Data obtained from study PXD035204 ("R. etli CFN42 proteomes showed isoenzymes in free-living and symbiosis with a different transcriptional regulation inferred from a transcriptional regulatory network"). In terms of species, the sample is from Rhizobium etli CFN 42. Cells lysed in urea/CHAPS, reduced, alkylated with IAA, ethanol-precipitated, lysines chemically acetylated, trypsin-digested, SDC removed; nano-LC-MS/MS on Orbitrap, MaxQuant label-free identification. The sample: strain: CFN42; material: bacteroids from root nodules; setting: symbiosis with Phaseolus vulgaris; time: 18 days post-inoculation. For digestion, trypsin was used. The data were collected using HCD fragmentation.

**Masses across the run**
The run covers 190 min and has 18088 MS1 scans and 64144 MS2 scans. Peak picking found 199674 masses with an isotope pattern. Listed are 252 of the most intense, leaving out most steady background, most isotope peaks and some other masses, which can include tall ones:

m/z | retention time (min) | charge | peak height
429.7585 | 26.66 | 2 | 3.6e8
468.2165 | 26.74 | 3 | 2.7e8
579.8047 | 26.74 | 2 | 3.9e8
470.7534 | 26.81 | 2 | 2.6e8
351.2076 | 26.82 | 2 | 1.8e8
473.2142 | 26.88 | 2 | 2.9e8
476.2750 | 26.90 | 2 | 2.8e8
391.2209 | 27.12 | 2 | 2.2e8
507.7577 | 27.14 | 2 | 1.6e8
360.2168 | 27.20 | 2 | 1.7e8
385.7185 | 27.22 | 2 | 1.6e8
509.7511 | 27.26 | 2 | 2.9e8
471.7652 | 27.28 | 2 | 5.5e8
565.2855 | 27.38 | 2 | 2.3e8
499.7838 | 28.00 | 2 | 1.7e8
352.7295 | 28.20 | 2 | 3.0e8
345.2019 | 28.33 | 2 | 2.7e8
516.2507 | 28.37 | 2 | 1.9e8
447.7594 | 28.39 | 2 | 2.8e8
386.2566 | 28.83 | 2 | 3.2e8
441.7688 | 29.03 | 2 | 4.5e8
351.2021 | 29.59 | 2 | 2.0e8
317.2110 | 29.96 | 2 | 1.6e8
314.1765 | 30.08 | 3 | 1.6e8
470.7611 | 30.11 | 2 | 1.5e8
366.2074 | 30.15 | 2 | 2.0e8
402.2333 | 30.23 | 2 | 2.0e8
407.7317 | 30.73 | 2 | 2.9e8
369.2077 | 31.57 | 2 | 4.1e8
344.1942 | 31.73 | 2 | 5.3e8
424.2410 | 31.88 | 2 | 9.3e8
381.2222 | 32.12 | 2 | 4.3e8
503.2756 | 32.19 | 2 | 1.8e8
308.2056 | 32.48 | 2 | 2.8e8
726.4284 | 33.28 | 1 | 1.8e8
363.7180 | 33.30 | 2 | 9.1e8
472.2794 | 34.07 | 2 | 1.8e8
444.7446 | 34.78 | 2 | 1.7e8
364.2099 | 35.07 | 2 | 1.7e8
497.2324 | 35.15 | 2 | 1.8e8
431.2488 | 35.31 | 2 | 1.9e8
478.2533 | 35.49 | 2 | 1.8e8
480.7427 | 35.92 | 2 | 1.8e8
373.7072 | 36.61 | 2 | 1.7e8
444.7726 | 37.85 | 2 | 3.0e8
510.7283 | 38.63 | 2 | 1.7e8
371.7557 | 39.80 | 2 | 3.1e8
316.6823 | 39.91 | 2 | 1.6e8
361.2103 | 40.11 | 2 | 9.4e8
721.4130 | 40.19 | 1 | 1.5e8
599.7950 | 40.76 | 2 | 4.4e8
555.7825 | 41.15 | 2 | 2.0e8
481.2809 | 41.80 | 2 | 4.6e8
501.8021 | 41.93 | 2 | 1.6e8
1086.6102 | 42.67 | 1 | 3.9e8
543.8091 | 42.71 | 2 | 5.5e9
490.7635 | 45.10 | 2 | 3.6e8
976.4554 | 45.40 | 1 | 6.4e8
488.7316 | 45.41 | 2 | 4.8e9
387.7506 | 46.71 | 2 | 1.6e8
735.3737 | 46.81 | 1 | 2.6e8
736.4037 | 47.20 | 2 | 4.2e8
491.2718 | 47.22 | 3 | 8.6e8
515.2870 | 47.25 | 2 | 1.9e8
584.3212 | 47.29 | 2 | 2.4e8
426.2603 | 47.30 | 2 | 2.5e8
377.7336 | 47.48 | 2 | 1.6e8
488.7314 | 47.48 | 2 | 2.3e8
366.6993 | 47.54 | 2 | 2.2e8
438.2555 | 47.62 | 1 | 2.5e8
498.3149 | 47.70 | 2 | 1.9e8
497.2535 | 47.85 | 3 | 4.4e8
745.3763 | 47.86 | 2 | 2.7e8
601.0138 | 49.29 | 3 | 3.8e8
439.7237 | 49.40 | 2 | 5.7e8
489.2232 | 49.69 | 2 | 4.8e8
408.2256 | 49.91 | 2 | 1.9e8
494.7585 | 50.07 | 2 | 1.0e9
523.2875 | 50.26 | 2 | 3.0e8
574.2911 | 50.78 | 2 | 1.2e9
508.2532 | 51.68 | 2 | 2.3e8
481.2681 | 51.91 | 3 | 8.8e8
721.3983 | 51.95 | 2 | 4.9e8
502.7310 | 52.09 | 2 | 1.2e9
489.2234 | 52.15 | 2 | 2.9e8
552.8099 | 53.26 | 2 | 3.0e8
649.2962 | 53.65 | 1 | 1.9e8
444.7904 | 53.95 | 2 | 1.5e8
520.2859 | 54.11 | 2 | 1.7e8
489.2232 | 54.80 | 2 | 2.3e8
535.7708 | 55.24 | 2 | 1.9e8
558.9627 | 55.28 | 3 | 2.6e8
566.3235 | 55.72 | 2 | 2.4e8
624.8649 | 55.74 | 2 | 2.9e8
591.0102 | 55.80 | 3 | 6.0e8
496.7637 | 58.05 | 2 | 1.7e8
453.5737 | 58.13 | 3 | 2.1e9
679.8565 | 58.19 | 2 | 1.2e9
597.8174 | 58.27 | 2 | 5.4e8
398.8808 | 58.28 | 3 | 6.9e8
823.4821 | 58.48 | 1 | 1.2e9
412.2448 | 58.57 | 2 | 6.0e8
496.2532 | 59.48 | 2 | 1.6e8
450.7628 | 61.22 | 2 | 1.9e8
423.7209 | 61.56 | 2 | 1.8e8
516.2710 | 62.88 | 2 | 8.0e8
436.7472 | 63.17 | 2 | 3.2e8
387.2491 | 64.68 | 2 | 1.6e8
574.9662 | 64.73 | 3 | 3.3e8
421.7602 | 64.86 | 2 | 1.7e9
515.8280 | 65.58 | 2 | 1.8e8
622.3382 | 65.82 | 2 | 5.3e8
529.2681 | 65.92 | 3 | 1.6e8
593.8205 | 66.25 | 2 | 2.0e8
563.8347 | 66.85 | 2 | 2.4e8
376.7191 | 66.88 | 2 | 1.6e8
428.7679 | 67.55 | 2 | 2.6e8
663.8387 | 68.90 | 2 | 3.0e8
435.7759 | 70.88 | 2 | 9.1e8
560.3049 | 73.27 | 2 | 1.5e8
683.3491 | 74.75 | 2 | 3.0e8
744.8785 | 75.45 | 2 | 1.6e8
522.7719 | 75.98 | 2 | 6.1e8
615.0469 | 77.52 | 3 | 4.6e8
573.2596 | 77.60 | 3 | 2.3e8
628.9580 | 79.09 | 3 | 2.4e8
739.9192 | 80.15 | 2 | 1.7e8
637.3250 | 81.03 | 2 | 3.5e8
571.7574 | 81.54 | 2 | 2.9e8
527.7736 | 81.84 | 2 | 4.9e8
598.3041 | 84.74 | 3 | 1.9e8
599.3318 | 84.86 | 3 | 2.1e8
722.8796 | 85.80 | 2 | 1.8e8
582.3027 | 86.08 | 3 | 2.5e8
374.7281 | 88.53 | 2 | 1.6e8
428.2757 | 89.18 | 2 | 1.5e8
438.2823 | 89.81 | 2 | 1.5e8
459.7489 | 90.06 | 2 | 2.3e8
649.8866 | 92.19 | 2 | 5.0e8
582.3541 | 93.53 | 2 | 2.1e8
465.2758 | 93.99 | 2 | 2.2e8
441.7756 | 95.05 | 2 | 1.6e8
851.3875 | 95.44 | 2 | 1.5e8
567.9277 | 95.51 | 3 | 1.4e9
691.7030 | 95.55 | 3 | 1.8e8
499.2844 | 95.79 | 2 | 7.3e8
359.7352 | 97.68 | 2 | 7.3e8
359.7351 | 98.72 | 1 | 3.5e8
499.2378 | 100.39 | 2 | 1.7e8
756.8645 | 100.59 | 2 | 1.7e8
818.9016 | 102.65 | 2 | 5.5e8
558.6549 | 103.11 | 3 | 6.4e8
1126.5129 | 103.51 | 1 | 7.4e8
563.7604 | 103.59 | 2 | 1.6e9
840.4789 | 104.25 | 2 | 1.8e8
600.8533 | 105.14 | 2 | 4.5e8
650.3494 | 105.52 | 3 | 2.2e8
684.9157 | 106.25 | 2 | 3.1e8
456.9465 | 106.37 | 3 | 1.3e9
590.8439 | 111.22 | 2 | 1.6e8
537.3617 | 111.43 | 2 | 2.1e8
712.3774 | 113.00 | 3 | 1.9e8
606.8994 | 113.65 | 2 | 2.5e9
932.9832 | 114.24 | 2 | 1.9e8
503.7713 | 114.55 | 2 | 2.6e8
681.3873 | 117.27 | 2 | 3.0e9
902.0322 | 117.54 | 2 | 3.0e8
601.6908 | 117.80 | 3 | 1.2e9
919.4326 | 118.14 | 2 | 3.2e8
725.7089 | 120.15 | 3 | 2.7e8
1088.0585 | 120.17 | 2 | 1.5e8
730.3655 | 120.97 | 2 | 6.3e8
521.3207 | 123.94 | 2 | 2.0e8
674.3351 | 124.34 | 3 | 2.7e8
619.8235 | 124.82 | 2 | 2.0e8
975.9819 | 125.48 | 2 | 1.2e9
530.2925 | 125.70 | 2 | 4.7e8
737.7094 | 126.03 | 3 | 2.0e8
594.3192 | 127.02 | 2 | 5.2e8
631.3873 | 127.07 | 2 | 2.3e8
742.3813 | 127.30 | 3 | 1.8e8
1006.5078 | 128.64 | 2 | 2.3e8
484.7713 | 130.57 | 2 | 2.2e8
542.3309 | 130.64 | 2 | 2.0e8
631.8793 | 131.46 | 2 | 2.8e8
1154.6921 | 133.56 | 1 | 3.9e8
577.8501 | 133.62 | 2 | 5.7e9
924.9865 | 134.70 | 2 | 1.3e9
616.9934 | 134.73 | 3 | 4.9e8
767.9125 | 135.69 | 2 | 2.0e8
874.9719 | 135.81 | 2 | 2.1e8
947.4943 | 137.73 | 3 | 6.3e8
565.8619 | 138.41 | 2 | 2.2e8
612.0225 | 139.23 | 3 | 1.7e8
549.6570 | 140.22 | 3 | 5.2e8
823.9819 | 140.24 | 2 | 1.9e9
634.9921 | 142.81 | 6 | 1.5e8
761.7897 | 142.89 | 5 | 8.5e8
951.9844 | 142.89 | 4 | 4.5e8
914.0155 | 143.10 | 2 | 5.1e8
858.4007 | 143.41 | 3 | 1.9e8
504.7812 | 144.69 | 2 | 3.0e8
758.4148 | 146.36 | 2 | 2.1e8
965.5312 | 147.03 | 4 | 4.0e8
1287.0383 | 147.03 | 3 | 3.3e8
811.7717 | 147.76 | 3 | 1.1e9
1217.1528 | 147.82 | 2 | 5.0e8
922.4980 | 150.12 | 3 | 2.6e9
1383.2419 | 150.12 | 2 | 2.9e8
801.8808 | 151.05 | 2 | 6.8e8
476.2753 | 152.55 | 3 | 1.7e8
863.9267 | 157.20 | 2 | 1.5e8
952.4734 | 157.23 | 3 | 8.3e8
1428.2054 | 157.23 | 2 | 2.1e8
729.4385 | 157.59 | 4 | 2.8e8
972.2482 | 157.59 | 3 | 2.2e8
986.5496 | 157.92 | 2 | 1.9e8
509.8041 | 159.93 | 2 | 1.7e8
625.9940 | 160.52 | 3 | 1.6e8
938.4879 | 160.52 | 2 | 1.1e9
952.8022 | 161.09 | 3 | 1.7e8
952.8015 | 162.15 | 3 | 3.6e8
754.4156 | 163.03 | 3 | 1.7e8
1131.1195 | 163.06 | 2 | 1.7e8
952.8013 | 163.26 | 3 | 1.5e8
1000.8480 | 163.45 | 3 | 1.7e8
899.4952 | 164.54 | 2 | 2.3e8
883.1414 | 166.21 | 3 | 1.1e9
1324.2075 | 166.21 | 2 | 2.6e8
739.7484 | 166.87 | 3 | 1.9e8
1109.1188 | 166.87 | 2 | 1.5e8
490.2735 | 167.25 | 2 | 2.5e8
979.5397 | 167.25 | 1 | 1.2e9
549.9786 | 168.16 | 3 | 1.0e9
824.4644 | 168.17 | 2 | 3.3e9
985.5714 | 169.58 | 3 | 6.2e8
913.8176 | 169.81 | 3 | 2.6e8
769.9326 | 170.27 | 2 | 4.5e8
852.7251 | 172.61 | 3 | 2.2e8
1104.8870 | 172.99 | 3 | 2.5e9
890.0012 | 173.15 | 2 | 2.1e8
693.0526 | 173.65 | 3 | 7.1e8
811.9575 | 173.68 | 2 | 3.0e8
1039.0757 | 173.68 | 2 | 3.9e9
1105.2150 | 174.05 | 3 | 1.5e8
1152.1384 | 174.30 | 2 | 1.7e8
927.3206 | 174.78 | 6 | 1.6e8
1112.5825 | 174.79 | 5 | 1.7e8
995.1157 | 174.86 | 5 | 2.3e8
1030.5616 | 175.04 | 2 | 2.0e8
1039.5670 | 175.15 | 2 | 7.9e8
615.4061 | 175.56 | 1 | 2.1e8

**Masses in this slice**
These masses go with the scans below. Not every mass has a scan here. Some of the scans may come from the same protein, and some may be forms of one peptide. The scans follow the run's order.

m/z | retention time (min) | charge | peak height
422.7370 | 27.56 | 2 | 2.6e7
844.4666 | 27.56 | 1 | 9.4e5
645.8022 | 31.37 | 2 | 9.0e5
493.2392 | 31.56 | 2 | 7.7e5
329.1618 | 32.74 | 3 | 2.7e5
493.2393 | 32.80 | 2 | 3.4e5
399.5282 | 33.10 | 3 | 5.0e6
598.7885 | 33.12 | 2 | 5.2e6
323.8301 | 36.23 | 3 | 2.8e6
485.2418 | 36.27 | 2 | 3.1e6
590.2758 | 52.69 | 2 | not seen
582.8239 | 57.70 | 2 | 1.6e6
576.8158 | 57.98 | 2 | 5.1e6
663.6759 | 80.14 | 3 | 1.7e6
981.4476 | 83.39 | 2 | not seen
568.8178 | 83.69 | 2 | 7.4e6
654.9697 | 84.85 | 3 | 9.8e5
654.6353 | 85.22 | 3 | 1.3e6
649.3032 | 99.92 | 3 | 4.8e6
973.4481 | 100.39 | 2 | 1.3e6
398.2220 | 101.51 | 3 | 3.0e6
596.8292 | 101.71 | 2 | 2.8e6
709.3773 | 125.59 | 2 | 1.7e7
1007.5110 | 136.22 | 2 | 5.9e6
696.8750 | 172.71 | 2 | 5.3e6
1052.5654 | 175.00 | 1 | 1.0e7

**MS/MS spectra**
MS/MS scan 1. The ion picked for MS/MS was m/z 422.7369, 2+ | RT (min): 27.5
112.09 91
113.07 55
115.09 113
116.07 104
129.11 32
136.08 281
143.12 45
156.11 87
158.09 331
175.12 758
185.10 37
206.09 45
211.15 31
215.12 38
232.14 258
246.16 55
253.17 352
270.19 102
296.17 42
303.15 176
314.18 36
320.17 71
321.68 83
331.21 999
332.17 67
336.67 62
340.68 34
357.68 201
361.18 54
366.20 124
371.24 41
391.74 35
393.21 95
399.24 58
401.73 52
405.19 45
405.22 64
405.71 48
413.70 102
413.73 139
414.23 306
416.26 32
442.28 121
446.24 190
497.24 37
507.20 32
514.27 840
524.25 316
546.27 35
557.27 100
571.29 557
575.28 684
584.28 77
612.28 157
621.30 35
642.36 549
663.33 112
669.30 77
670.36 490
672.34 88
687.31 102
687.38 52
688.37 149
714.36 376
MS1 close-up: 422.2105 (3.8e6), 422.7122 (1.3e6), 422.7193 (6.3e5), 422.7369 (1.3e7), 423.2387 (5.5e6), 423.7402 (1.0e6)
Fragment matches:
175.12  y1 +R
331.21  y3 +GV
446.24  y4 +D
575.28  y5 +E
366.20  y6^2 +R
270.19  b2 +LR
399.24  b3 +E
514.27  b4 +D
571.29  b5 +G
670.36  b6 +V
158.09  y1-NH3
314.18  y3-NH3
557.27  y5-H2O
714.36  y6-NH3
357.68  y6-NH3^2
253.17  b2-NH3
497.24  b4-NH3
371.24  a3
642.36  a6
413.73  parent-H2O^2
414.23  parent-NH3^2
112.09  immonium R-NH3
Match: LREDGVR
Assignment confidence: 0.99
Source protein: Coenzyme A biosynthesis bifunctional protein CoaBC (dfp, Q2KDC2)

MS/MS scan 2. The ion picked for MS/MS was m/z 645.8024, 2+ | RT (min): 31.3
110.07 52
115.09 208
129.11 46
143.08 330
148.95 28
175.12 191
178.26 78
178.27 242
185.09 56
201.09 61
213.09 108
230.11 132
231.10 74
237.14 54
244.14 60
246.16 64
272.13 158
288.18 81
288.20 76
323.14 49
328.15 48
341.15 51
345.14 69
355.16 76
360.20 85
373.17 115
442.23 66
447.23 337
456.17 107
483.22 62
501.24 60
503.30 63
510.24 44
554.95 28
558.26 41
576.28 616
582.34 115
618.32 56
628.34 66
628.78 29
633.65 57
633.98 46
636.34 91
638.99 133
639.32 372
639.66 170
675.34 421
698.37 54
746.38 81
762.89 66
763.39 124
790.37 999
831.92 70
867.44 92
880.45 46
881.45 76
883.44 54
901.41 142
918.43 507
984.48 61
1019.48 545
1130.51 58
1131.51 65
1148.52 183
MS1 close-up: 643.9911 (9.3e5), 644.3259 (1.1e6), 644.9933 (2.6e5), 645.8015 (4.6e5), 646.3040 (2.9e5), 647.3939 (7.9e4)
Fragment matches:
175.12  y1 +R
246.16  y2 +A
360.20  y3 +N
447.23  y4 +S
576.28  y5 +E
675.34  y6 +V
790.37  y7 +D
918.43  y8 +Q
1019.48  y9 +T
510.24  y9^2
1148.52  y10 +E
143.08  b2 +AA
272.13  b3 +E
373.17  b4 +T
501.24  b5 +Q
558.26  y5-H2O
901.41  y8-NH3
1130.51  y10-H2O
355.16  b4-H2O
483.22  b5-H2O
115.09  a2
201.09  int(AE)
213.09  int(ET-H2O)
230.11  int(TQ)
231.10  int(ET)
345.14  int(TQD)
1131.51  y10-H2O isotope
Match: AAETQDVESNAR
Assignment confidence: 0.99
Source protein: Coenzyme A biosynthesis bifunctional protein CoaBC (dfp, Q2KDC2)

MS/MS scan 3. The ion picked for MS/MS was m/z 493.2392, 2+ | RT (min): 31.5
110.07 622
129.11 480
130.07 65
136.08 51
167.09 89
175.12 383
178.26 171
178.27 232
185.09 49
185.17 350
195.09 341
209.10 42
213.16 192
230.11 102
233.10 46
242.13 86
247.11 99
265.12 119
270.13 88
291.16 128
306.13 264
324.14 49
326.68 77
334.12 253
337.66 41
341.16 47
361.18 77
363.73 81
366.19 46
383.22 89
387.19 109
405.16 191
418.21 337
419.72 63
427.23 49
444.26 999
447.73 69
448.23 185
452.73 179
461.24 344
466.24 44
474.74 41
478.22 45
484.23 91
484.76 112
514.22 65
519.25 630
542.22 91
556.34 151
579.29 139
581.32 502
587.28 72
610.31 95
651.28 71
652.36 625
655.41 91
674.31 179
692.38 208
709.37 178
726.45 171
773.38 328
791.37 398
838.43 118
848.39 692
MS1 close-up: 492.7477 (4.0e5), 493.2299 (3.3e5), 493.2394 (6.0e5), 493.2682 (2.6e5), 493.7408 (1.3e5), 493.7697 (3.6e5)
Fragment matches:
175.12  y1 +R
444.26  y4 +PAT
581.32  y5 +H
291.16  y5^2
652.36  y6 +A
326.68  y6^2
838.43  y7 +W
419.72  y7^2
334.12  b2 +M[+15.9949]W
405.16  b3 +A
542.22  b4 +H
427.23  y4-NH3
270.13  b2-CH4SO
341.16  b3-CH4SO
478.22  b4-CH4SO
306.13  a2
514.22  a4
461.24  parent-CH4SO^2
110.07  immonium H
Match: M[+15.9949]WAHPATR
Assignment confidence: 0.99
Source protein: Coenzyme A biosynthesis bifunctional protein CoaBC (dfp, Q2KDC2)

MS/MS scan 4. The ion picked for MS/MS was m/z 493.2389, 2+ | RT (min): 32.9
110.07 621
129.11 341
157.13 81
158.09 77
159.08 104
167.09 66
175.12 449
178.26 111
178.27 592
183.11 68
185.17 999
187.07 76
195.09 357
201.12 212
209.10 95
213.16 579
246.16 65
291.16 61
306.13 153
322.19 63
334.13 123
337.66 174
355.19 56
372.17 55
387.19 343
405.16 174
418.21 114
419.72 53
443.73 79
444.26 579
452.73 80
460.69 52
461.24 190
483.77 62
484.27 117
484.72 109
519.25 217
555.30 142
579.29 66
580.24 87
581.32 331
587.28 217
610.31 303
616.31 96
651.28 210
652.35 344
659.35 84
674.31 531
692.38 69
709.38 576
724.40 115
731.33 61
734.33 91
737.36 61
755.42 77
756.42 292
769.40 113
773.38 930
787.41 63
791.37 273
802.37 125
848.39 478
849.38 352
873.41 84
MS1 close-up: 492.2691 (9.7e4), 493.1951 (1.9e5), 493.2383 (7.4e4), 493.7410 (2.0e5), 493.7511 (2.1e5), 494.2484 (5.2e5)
The same precursor as scan 3. Shared peaks include that scan's b2, b3, y1, y4, y5, y5^2, y6 and y7^2.
Fragment matches:
175.12  y1 +R
444.26  y4 +PAT
581.32  y5 +H
291.16  y5^2
652.35  y6 +A
419.72  y7^2 +W
334.13  b2 +M[+15.9949]W
405.16  b3 +A
158.09  y1-NH3
306.13  a2
461.24  parent-CH4SO^2
484.72  parent-NH3^2
110.07  immonium H
Match: M[+15.9949]WAHPATR
Assignment confidence: 0.99
Source protein: Coenzyme A biosynthesis bifunctional protein CoaBC (dfp, Q2KDC2)

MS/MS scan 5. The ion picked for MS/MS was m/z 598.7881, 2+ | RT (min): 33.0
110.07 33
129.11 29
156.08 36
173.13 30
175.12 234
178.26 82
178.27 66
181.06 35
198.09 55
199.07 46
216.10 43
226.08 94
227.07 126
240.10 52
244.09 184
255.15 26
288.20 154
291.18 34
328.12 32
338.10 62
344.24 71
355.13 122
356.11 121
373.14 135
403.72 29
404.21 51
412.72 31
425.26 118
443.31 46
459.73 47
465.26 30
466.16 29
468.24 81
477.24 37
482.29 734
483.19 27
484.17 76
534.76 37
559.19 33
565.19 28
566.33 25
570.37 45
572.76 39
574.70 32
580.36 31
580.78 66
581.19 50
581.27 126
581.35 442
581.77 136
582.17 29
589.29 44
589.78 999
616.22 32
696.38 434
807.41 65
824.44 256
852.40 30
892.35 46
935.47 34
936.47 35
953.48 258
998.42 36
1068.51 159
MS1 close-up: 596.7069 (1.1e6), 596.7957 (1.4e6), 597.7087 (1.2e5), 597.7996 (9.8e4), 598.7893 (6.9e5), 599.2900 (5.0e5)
Fragment matches:
175.12  y1 +R
288.20  y2 +I
425.26  y3 +H
482.29  y4 +G
581.35  y5 +V
291.18  y5^2
696.38  y6 +D
824.44  y7 +Q
412.72  y7^2
953.48  y8 +E
477.24  y8^2
1068.51  y9 +D
534.76  y9^2
244.09  b2 +QD
373.14  b3 +E
616.22  b5 +QD
465.26  y4-NH3
807.41  y7-NH3
403.72  y7-H2O^2
404.21  y7-NH3^2
935.47  y8-H2O
468.24  y8-H2O^2
226.08  b2-H2O
227.07  b2-NH3
355.13  b3-H2O
356.11  b3-NH3
483.19  b4-H2O
484.17  b4-NH3
892.35  b8-NH3
216.10  a2
589.78  parent-H2O^2
110.07  immonium H
936.47  y8-H2O isotope
Match: QDEQDVGHIR
Assignment confidence: 0.99
Source protein: Coenzyme A biosynthesis bifunctional protein CoaBC (dfp, Q2KDC2)

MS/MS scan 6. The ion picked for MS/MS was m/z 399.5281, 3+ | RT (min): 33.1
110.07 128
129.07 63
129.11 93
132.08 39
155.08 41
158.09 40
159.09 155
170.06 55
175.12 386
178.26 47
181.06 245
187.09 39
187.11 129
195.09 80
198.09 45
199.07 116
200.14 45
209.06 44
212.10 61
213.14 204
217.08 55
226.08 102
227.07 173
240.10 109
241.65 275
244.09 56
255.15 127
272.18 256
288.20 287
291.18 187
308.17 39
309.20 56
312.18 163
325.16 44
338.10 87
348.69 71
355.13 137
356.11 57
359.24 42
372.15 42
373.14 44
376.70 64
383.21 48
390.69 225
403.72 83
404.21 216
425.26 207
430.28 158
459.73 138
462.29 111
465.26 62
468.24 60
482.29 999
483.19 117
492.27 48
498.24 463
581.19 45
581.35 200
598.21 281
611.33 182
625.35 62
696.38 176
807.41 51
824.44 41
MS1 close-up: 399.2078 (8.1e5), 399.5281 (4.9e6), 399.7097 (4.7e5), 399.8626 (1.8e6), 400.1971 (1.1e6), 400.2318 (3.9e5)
The same neutral mass as scan 5, in a different charge state and at about the same time. Recurring here: that scan's y1, y2, y3, y4, y5, y5^2, y6 and y7.
Fragment matches:
175.12  y1 +R
288.20  y2 +I
425.26  y3 +H
213.14  y3^2
482.29  y4 +G
241.65  y4^2
581.35  y5 +V
291.18  y5^2
696.38  y6 +D
348.69  y6^2
824.44  y7 +Q
244.09  b2 +QD
373.14  b3 +E
158.09  y1-NH3
465.26  y4-NH3
807.41  y7-NH3
403.72  y7-H2O^2
404.21  y7-NH3^2
468.24  y8-H2O^2
226.08  b2-H2O
227.07  b2-NH3
355.13  b3-H2O
356.11  b3-NH3
483.19  b4-H2O
598.21  b5-H2O
195.09  int(GH)
308.17  int(GHI)
110.07  immonium H
Match: QDEQDVGHIR
Assignment confidence: 0.99
Source protein: Coenzyme A biosynthesis bifunctional protein CoaBC (dfp, Q2KDC2)

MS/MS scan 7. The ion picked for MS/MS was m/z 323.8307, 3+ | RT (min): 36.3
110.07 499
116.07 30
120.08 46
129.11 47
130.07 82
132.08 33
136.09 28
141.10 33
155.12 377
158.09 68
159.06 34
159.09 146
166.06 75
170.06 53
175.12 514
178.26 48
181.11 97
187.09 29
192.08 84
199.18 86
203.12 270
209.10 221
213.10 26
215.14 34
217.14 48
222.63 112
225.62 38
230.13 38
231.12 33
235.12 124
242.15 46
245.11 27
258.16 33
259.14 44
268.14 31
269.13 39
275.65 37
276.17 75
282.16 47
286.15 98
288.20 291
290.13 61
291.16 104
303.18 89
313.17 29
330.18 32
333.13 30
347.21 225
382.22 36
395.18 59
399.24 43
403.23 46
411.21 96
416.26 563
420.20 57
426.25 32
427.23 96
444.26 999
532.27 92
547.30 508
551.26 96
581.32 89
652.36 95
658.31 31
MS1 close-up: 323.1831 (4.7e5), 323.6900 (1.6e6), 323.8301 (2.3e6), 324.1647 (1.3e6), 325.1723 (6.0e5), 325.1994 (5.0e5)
Against scan 4, this peptide measures about 15.99 Da lighter. Shared peaks include scan 4's y1, y4, y5, y5^2 and y6.
Fragment matches:
175.12  y1 +R
276.17  y2 +T
347.21  y3 +A
444.26  y4 +P
222.63  y4^2
581.32  y5 +H
291.16  y5^2
652.36  y6 +A
158.09  y1-NH3
258.16  y2-H2O
259.14  y2-NH3
330.18  y3-NH3
426.25  y4-H2O
427.23  y4-NH3
282.16  y5-H2O^2
411.21  y7-NH3^2
290.13  a2
181.11  int(AH-CO)
209.10  int(AH)
235.12  int(HP)
395.18  int(WAH)
110.07  immonium H
159.09  immonium W
Match: MWAHPATR
Assignment confidence: 0.99
Source protein: Coenzyme A biosynthesis bifunctional protein CoaBC (dfp, Q2KDC2)

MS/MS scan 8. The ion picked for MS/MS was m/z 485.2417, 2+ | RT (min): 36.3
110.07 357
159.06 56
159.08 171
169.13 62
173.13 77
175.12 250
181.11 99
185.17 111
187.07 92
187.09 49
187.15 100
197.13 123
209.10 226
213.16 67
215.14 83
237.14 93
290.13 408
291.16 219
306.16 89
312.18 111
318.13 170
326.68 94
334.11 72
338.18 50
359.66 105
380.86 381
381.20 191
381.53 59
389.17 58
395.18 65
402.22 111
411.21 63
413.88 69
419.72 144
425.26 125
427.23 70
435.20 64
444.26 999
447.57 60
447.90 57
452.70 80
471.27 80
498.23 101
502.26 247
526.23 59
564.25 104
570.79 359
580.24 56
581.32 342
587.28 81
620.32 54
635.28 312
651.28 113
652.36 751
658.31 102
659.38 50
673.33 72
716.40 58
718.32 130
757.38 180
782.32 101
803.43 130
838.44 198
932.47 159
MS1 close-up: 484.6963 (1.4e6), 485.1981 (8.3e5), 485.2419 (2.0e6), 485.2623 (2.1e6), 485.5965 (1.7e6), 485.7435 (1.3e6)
Same neutral mass as scan 7, at another charge and at about the same time. Shared peaks include scan 7's y1, y4, y5, y5^2 and y6.
Fragment matches:
175.12  y1 +R
444.26  y4 +PAT
581.32  y5 +H
291.16  y5^2
652.36  y6 +A
326.68  y6^2
838.44  y7 +W
419.72  y7^2
318.13  b2 +MW
389.17  b3 +A
526.23  b4 +H
427.23  y4-NH3
411.21  y7-NH3^2
290.13  a2
498.23  a4
181.11  int(AH-CO)
209.10  int(AH)
395.18  int(WAH)
110.07  immonium H
Match: MWAHPATR
Assignment confidence: 0.99
Source protein: Coenzyme A biosynthesis bifunctional protein CoaBC (dfp, Q2KDC2)
Probable co-eluting peptide: DAM[+15.9949]AEEMR/2 at m/z 484.70, with b2 187.07, y2 306.16, b3 334.11, y3 435.20, y4 564.25, y5 635.28, y6 782.32

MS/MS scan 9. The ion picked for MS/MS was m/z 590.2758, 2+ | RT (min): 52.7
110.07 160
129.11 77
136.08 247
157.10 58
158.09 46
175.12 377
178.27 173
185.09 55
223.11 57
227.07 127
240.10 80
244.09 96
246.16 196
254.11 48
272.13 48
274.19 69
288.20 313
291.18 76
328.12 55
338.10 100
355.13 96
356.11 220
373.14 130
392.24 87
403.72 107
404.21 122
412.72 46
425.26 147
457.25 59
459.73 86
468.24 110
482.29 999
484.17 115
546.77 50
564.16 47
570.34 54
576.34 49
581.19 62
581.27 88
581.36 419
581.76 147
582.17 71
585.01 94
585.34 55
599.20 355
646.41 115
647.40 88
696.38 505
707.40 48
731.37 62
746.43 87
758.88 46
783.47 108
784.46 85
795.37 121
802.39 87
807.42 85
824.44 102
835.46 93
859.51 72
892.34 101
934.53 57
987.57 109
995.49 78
Compared with scan 5, this peptide measures about 17.02 Da lighter. The peaks in common include scan 5's y2, y3, y4, y5, y5^2, y6, y7 and y7^2. Moved by the same mass: scan 5's b2 to 227.07, b3 to 356.11, b5 to 599.20.
Fragment matches:
175.12  y1 +R
288.20  y2 +I
425.26  y3 +H
482.29  y4 +G
581.36  y5 +V
291.18  y5^2
696.38  y6 +D
824.44  y7 +Q
412.72  y7^2
227.07  b2 +[-17.0265]-QD
356.11  b3 +E
484.17  b4 +Q
599.20  b5 +D
892.34  b8 +VGH
158.09  y1-NH3
807.42  y7-NH3
403.72  y7-H2O^2
404.21  y7-NH3^2
468.24  y8-H2O^2
338.10  b3-H2O
581.19  b5-H2O
582.17  b5-NH3
328.12  a3
581.27  parent-H2O^2
581.76  parent-NH3^2
157.10  int(VG)
244.09  int(QD)
272.13  int(DVG)
355.13  int(DEQ-H2O)
373.14  int(DEQ)
110.07  immonium H
Match: [-17.0265]-QDEQDVGHIR
Assignment confidence: 0.99
Source protein: Coenzyme A biosynthesis bifunctional protein CoaBC (dfp, Q2KDC2)

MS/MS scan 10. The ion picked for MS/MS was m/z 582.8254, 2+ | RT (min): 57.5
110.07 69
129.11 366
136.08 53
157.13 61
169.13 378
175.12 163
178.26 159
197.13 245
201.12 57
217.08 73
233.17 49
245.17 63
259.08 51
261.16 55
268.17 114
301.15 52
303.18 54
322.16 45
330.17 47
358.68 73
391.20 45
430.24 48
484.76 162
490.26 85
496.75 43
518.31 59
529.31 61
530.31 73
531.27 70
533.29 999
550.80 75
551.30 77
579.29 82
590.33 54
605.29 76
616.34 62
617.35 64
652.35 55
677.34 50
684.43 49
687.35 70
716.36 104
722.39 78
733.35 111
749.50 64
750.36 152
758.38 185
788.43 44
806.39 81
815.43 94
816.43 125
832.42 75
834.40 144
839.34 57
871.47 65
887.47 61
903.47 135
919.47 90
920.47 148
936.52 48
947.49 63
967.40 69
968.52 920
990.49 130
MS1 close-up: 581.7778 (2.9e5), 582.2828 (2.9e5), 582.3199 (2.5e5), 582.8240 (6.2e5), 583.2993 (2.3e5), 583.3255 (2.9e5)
Fragment matches:
175.12  y1 +R
430.24  y4 +SAP
687.35  y6 +QE
758.38  y7 +A
871.47  y8 +I
968.52  y9 +P
484.76  y9^2
533.29  y10^2 +P
197.13  b2 +VP
169.13  a2
217.08  int(ES)
Match: VPPIAQESAPR
Assignment confidence: 0.99
Source protein: Hypothetical conserved membrane protein (RHE_CH02405, Q2K7K1)

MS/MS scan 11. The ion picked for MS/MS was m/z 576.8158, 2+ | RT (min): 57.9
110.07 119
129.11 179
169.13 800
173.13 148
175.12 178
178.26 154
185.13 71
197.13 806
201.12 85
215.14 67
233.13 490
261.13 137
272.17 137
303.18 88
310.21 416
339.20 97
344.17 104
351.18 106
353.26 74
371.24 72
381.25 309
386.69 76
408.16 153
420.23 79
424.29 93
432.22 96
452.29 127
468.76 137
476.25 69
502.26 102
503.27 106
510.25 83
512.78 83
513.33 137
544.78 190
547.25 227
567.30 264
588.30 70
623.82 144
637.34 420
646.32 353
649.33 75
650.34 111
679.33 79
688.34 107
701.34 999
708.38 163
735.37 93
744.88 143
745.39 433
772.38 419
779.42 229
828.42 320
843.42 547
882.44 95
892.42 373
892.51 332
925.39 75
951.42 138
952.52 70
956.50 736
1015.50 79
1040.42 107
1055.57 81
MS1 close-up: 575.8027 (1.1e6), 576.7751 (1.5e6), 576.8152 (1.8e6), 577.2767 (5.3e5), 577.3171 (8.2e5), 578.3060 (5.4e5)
Fragment matches:
175.12  y1 +R
272.17  y2 +P
701.34  y6
351.18  y6^2
772.38  y7 +A
386.69  y7^2
843.42  y8 +A
956.50  y9 +L
1055.57  y10 +V
197.13  b2 +PV
310.21  b3 +L
381.25  b4 +A
452.29  b5 +A
637.34  y6-CH4SO
708.38  y7-CH4SO
779.42  y8-CH4SO
892.51  y9-CH4SO
169.13  a2
353.26  a4
424.29  a5
185.13  int(LA)
Match: PVLAAPAM[+15.9949]NPR
Assignment confidence: 0.99
Source protein: Coenzyme A biosynthesis bifunctional protein CoaBC (dfp, Q2KDC2)

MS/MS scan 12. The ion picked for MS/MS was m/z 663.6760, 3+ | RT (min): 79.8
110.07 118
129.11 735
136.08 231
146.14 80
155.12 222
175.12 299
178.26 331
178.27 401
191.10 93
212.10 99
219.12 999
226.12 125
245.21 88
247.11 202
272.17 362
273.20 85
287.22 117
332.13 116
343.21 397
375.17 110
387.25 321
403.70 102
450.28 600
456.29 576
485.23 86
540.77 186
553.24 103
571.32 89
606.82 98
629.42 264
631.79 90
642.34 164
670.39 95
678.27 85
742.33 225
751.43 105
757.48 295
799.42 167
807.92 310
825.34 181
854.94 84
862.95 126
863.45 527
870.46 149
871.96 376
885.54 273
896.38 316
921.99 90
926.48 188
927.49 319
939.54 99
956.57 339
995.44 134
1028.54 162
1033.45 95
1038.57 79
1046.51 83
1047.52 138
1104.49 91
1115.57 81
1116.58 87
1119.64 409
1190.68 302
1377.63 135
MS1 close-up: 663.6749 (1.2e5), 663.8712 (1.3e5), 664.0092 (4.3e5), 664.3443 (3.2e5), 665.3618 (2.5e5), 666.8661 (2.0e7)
Fragment matches: nothing assigned
Match: unassigned

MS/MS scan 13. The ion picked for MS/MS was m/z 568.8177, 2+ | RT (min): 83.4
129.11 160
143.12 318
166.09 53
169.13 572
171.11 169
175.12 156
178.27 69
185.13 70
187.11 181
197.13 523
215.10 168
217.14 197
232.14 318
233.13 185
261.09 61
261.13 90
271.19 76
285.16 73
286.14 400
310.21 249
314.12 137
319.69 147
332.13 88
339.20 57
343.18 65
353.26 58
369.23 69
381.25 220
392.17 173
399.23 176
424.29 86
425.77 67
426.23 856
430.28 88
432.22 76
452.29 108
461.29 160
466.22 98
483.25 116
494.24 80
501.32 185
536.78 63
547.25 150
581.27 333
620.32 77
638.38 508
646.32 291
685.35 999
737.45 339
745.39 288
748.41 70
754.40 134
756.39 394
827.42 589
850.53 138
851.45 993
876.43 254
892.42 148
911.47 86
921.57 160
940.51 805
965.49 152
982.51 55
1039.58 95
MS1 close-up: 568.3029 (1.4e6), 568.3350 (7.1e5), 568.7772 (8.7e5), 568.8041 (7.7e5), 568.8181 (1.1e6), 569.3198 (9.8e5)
Relative to scan 11, this peptide measures about 16.00 Da lighter. Shared peaks include scan 11's b2, b3, b4, b5 and y1. Shifted by that mass, divided by the ion's charge: scan 11's y6 to 685.35, y6^2 to 343.18, y7 to 756.39, y8 to 827.42, y9 to 940.51.
Fragment matches:
175.12  y1 +R
685.35  y6
343.18  y6^2
756.39  y7 +A
827.42  y8 +A
940.51  y9 +L
1039.58  y10 +V
197.13  b2 +PV
310.21  b3 +L
381.25  b4 +A
452.29  b5 +A
286.14  y5-NH3^2
169.13  a2
353.26  a4
424.29  a5
Match: PVLAAPAMNPR
Assignment confidence: 0.99
Source protein: Coenzyme A biosynthesis bifunctional protein CoaBC (dfp, Q2KDC2)

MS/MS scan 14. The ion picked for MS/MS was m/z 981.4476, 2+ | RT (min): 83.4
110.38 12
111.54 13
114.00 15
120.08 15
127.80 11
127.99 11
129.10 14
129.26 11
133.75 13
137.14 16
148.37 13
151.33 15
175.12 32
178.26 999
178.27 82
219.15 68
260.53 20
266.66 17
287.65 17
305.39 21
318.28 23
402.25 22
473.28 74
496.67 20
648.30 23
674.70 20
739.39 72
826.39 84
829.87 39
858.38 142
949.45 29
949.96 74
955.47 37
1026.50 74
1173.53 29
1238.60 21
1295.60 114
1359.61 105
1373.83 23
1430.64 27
Fragment matches:
175.12  y1 +R
402.25  y4 +GLG
473.28  y5 +A
739.39  y7 +HE
955.47  y9 +ES
1026.50  y10 +A
1173.53  y11 +M[+15.9949]
1359.61  y13 +GE
1430.64  y14 +A
829.87  y16^2 +PM
858.38  y17^2 +G
1295.60  y13-CH4SO
219.15  a2
949.45  parent-CH4SO^2
120.08  immonium F
Match: FVGPMAGEM[+15.9949]AESHEAGLGR
Assignment confidence: 0.99
Source protein: Coenzyme A biosynthesis bifunctional protein CoaBC (dfp, Q2KDC2)

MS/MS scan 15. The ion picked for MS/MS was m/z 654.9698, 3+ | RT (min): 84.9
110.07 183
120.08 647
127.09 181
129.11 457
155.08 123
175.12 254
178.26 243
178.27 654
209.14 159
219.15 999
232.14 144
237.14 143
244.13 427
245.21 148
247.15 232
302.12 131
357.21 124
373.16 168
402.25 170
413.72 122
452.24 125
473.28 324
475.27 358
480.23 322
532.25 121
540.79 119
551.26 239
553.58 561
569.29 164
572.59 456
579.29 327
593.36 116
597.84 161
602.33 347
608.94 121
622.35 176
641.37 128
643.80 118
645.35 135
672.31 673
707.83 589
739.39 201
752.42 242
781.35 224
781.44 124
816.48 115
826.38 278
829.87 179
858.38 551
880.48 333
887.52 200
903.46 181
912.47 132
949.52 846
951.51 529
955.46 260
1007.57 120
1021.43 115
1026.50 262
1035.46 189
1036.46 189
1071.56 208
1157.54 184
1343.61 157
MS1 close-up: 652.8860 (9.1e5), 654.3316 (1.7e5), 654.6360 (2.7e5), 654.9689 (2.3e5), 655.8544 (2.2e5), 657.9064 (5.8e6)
Fragment matches:
175.12  y1 +R
232.14  y2 +G
402.25  y4 +GL
473.28  y5 +A
602.33  y6 +E
739.39  y7 +H
413.72  y8^2 +S
955.46  y9 +E
1026.50  y10 +A
1157.54  y11 +M
643.80  y12^2 +E
1343.61  y13 +G
672.31  y13^2
707.83  y14^2 +A
781.35  y15^2 +M[+15.9949]
829.87  y16^2 +P
553.58  y16^3
858.38  y17^2 +G
572.59  y17^3
247.15  b2 +FV
826.38  y17-CH4SO^2
219.15  a2
302.12  int(GPM[+15.9949])
373.16  int(GPM[+15.9949]A)
110.07  immonium H
120.08  immonium F
Match: FVGPM[+15.9949]AGEMAESHEAGLGR with an M+1 precursor
Assignment confidence: 0.99
Source protein: Coenzyme A biosynthesis bifunctional protein CoaBC (dfp, Q2KDC2)

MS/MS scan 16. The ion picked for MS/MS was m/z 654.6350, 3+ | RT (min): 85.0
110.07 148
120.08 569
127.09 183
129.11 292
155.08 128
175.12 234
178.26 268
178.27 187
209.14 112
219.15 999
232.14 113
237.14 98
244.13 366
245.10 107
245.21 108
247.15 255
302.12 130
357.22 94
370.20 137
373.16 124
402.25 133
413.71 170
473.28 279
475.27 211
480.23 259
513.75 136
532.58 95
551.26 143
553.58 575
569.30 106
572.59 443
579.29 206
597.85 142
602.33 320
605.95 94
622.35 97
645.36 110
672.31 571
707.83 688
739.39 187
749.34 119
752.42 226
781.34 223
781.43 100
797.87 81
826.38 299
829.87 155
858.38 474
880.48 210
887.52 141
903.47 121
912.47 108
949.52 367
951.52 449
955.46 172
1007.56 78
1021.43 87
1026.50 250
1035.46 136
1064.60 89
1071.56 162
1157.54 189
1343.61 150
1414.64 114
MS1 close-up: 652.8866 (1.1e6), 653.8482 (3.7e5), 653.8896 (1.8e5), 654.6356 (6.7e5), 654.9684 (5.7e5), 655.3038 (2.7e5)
Same neutral mass as scan 14, in a different charge state, but 2 min later. A modification may sit on another residue here, which would move the fragments between the two sites. The peaks in common include that scan's y1, y4, y5, y7, y9, y10, y16^2 and y17^2.
Fragment matches:
175.12  y1 +R
232.14  y2 +G
402.25  y4 +GL
473.28  y5 +A
602.33  y6 +E
739.39  y7 +H
370.20  y7^2
413.71  y8^2 +S
955.46  y9 +E
1026.50  y10 +A
513.75  y10^2
1157.54  y11 +M
1343.61  y13 +GE
672.31  y13^2
1414.64  y14 +A
707.83  y14^2
781.34  y15^2 +M[+15.9949]
829.87  y16^2 +P
553.58  y16^3
858.38  y17^2 +G
572.59  y17^3
247.15  b2 +FV
749.34  y15-CH4SO^2
797.87  y16-CH4SO^2
826.38  y17-CH4SO^2
219.15  a2
127.09  int(GP-CO)
155.08  int(GP)
245.10  int(PM[+15.9949])
302.12  int(GPM[+15.9949])
373.16  int(GPM[+15.9949]A)
110.07  immonium H
120.08  immonium F
Match: FVGPM[+15.9949]AGEMAESHEAGLGR
Assignment confidence: 0.99
Source protein: Coenzyme A biosynthesis bifunctional protein CoaBC (dfp, Q2KDC2)

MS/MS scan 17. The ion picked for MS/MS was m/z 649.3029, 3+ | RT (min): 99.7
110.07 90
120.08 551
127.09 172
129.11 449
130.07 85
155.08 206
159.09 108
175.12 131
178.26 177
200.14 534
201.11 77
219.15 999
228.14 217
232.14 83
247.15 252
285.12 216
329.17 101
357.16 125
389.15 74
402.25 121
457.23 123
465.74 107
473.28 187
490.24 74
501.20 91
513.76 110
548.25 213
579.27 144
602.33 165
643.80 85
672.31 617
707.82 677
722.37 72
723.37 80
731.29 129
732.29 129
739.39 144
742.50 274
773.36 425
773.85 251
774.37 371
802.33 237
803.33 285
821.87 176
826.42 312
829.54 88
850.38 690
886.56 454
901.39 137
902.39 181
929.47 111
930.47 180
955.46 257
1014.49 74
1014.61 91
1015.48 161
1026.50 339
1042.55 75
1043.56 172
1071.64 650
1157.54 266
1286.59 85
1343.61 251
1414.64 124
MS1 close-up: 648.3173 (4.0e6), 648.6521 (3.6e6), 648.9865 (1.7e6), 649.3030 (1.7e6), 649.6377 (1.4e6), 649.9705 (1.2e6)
Relative to scan 14, the neutral mass is about 15.99 Da lighter. Recurring here: that scan's y1, y4, y5, y7, y9 and y10. Moved by the same mass, divided by the ion's charge: scan 14's y11 to 1157.54, y13 to 1343.61, y14 to 1414.64, y16^2 to 821.87, y17^2 to 850.38.
Fragment matches:
175.12  y1 +R
232.14  y2 +G
402.25  y4 +GL
473.28  y5 +A
602.33  y6 +E
739.39  y7 +H
826.42  y8 +S
955.46  y9 +E
1026.50  y10 +A
513.76  y10^2
1157.54  y11 +M
579.27  y11^2
1286.59  y12 +E
643.80  y12^2
1343.61  y13 +G
672.31  y13^2
1414.64  y14 +A
707.82  y14^2
821.87  y16^2 +PM
548.25  y16^3
850.38  y17^2 +G
247.15  b2 +FV
902.39  b9-H2O
219.15  a2
127.09  int(GP-CO)
155.08  int(GP)
228.14  int(GLG)
357.16  int(GPMA)
389.15  int(MAGE)
110.07  immonium H
120.08  immonium F
Match: FVGPMAGEMAESHEAGLGR
Assignment confidence: 0.99
Source protein: Coenzyme A biosynthesis bifunctional protein CoaBC (dfp, Q2KDC2)

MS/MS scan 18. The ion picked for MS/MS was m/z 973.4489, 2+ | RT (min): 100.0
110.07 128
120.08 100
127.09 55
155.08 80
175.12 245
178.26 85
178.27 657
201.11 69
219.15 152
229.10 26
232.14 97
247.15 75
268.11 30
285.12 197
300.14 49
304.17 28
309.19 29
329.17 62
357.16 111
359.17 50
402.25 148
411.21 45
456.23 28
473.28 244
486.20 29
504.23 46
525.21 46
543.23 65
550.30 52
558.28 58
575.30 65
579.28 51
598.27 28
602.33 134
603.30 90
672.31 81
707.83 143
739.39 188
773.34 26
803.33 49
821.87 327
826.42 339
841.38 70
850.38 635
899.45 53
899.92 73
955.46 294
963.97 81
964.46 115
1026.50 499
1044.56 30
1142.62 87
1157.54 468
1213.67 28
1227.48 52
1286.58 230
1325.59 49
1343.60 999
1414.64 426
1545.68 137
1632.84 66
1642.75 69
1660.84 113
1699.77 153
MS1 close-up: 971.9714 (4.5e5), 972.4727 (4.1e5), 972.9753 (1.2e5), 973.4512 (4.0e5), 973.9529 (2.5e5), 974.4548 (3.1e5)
Same neutral mass as scan 17, in a different charge state and at about the same time. Shared peaks include scan 17's y11^2, y12, y13, y13^2, y14, y14^2, y16^2 and y17^2.
Fragment matches:
175.12  y1 +R
232.14  y2 +G
402.25  y4 +GL
473.28  y5 +A
602.33  y6 +E
739.39  y7 +H
826.42  y8 +S
955.46  y9 +E
1026.50  y10 +A
1157.54  y11 +M
579.28  y11^2
1286.58  y12 +E
1343.60  y13 +G
672.31  y13^2
1414.64  y14 +A
707.83  y14^2
1545.68  y15 +M
773.34  y15^2
1642.75  y16 +P
821.87  y16^2
1699.77  y17 +G
850.38  y17^2
899.92  y18^2 +V
247.15  b2 +FV
304.17  b3 +G
603.30  b6 +PMA
1325.59  y13-H2O
841.38  y17-H2O^2
219.15  a2
575.30  a6
964.46  parent-H2O^2
127.09  int(GP-CO)
155.08  int(GP)
201.11  int(PM-CO)
229.10  int(PM)
300.14  int(PMA)
357.16  int(GPMA)
486.20  int(PMAGE)
110.07  immonium H
120.08  immonium F
Match: FVGPMAGEMAESHEAGLGR
Assignment confidence: 0.99
Source protein: Coenzyme A biosynthesis bifunctional protein CoaBC (dfp, Q2KDC2)

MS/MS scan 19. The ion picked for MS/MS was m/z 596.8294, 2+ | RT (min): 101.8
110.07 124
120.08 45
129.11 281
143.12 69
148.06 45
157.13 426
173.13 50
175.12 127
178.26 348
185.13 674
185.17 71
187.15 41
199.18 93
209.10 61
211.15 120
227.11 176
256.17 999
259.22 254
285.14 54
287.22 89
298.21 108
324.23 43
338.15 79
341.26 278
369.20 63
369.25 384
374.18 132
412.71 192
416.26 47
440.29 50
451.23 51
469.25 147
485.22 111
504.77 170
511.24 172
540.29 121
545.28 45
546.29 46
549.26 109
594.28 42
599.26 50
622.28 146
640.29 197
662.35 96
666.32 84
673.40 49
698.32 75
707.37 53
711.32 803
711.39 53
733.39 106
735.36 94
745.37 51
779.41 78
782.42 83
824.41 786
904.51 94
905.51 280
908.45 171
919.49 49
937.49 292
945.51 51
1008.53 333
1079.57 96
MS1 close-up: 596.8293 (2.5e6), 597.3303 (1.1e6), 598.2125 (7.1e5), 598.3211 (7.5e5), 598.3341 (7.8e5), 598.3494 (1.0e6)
Fragment matches:
227.11  y2 +HA
374.18  y3 +F
511.24  y4 +H
640.29  y5 +E
711.32  y6 +A
824.41  y7 +I
412.71  y7^2
937.49  y8 +L
469.25  y8^2
1008.53  y9 +A
504.77  y9^2
1079.57  y10 +A
540.29  y10^2
185.13  b2 +LA
256.17  b3 +A
369.25  b4 +L
209.10  y2-H2O
622.28  y5-H2O
919.49  y8-H2O
157.13  a2
341.26  a4
285.14  int(HF)
298.21  int(ALI)
338.15  int(AEH)
451.23  int(IAEH)
485.22  int(AEHF)
110.07  immonium H
120.08  immonium F
Match: LAALIAEHFHA
Assignment confidence: 0.99
Source protein: Coenzyme A biosynthesis bifunctional protein CoaBC (dfp, Q2KDC2)

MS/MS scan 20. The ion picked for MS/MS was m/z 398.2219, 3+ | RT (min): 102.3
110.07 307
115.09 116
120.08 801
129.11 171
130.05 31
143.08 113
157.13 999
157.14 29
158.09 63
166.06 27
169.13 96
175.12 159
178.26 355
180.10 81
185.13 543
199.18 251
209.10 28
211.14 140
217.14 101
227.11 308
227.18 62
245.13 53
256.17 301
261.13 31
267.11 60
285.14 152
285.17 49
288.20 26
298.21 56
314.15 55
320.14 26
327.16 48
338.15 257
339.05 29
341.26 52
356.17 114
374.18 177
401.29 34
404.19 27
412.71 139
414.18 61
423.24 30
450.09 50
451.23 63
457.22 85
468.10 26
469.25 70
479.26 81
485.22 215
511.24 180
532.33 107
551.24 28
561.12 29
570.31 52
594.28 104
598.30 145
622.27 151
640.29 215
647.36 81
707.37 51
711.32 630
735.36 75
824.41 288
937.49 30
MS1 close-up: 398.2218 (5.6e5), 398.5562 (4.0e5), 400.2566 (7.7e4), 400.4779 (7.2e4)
The same neutral mass as scan 19, at another charge. Shared peaks include scan 19's y3, y4, y5, y6, y7, y7^2, y8 and y8^2.
Fragment matches:
227.11  y2 +HA
374.18  y3 +F
511.24  y4 +H
640.29  y5 +E
711.32  y6 +A
356.17  y6^2
824.41  y7 +I
412.71  y7^2
937.49  y8 +L
469.25  y8^2
185.13  b2 +LA
256.17  b3 +A
209.10  y2-H2O
622.27  y5-H2O
157.13  a2
115.09  int(AA-CO)
143.08  int(AA)
199.18  int(LI-CO)
227.18  int(LI)
267.11  int(EH)
285.14  int(HF)
298.21  int(ALI)
320.14  int(AEH-H2O)
338.15  int(AEH)
414.18  int(EHF)
451.23  int(IAEH)
485.22  int(AEHF)
551.24  int(EHFH)
110.07  immonium H
120.08  immonium F
Match: LAALIAEHFHA
Assignment confidence: 0.99
Source protein: Coenzyme A biosynthesis bifunctional protein CoaBC (dfp, Q2KDC2)

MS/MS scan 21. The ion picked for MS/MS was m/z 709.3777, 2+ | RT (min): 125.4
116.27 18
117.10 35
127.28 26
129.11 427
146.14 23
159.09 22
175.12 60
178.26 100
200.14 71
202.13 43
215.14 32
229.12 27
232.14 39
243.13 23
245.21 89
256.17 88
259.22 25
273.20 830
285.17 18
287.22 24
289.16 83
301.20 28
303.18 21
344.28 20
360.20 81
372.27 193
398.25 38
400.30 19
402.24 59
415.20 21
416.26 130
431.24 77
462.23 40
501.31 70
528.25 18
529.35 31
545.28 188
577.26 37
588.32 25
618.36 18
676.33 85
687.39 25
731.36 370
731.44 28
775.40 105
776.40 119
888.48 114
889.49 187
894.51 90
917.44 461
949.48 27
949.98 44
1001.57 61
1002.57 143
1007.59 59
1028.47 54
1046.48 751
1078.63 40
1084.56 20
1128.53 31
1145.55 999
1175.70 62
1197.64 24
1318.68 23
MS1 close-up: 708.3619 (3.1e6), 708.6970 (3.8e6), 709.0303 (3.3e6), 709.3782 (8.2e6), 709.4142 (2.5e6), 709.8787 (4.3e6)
Fragment matches: nothing assigned
Match: no peptide assigned

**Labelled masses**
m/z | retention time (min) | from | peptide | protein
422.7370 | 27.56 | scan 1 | LREDGVR | dfp
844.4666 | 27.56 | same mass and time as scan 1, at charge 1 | LREDGVR | dfp
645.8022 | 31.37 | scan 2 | AAETQDVESNAR | dfp
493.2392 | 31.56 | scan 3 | M[+15.9949]WAHPATR | dfp
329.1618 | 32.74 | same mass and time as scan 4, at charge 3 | M[+15.9949]WAHPATR | dfp
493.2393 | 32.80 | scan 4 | M[+15.9949]WAHPATR | dfp
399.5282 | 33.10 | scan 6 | QDEQDVGHIR | dfp
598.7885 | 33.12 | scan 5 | QDEQDVGHIR | dfp
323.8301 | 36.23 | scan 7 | MWAHPATR | dfp
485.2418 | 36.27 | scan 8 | MWAHPATR | dfp
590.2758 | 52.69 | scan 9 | [-17.0265]-QDEQDVGHIR | dfp
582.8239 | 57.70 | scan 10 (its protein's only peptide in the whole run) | VPPIAQESAPR | Hypothetical conserved membrane protein (Q2K7K1) (rests on one peptide)
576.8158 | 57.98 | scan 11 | PVLAAPAM[+15.9949]NPR | dfp
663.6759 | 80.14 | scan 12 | unassigned | -
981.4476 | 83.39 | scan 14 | FVGPMAGEM[+15.9949]AESHEAGLGR | dfp
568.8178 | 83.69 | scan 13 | PVLAAPAMNPR | dfp
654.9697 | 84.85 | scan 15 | FVGPM[+15.9949]AGEMAESHEAGLGR with an M+1 precursor | dfp
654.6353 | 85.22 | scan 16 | FVGPM[+15.9949]AGEMAESHEAGLGR | dfp
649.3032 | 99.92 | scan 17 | FVGPMAGEMAESHEAGLGR | dfp
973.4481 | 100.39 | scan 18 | FVGPMAGEMAESHEAGLGR | dfp
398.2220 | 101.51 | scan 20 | LAALIAEHFHA | dfp
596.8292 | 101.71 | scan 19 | LAALIAEHFHA | dfp
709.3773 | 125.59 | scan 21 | unassigned | -
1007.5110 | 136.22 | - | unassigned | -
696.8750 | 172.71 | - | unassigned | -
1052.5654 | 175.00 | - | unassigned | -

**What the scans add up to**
- Scans 1, 2, 3, 4, 5, 6, 7, 8, 9, 11, 13, 14, 15, 16, 17, 18, 19 and 20: 7 peptides of Coenzyme A biosynthesis bifunctional protein CoaBC (dfp, Q2KDC2). These scans cover residues 68-77, 117-135, 141-166, 328-339 and 392-402 of its 402 residues.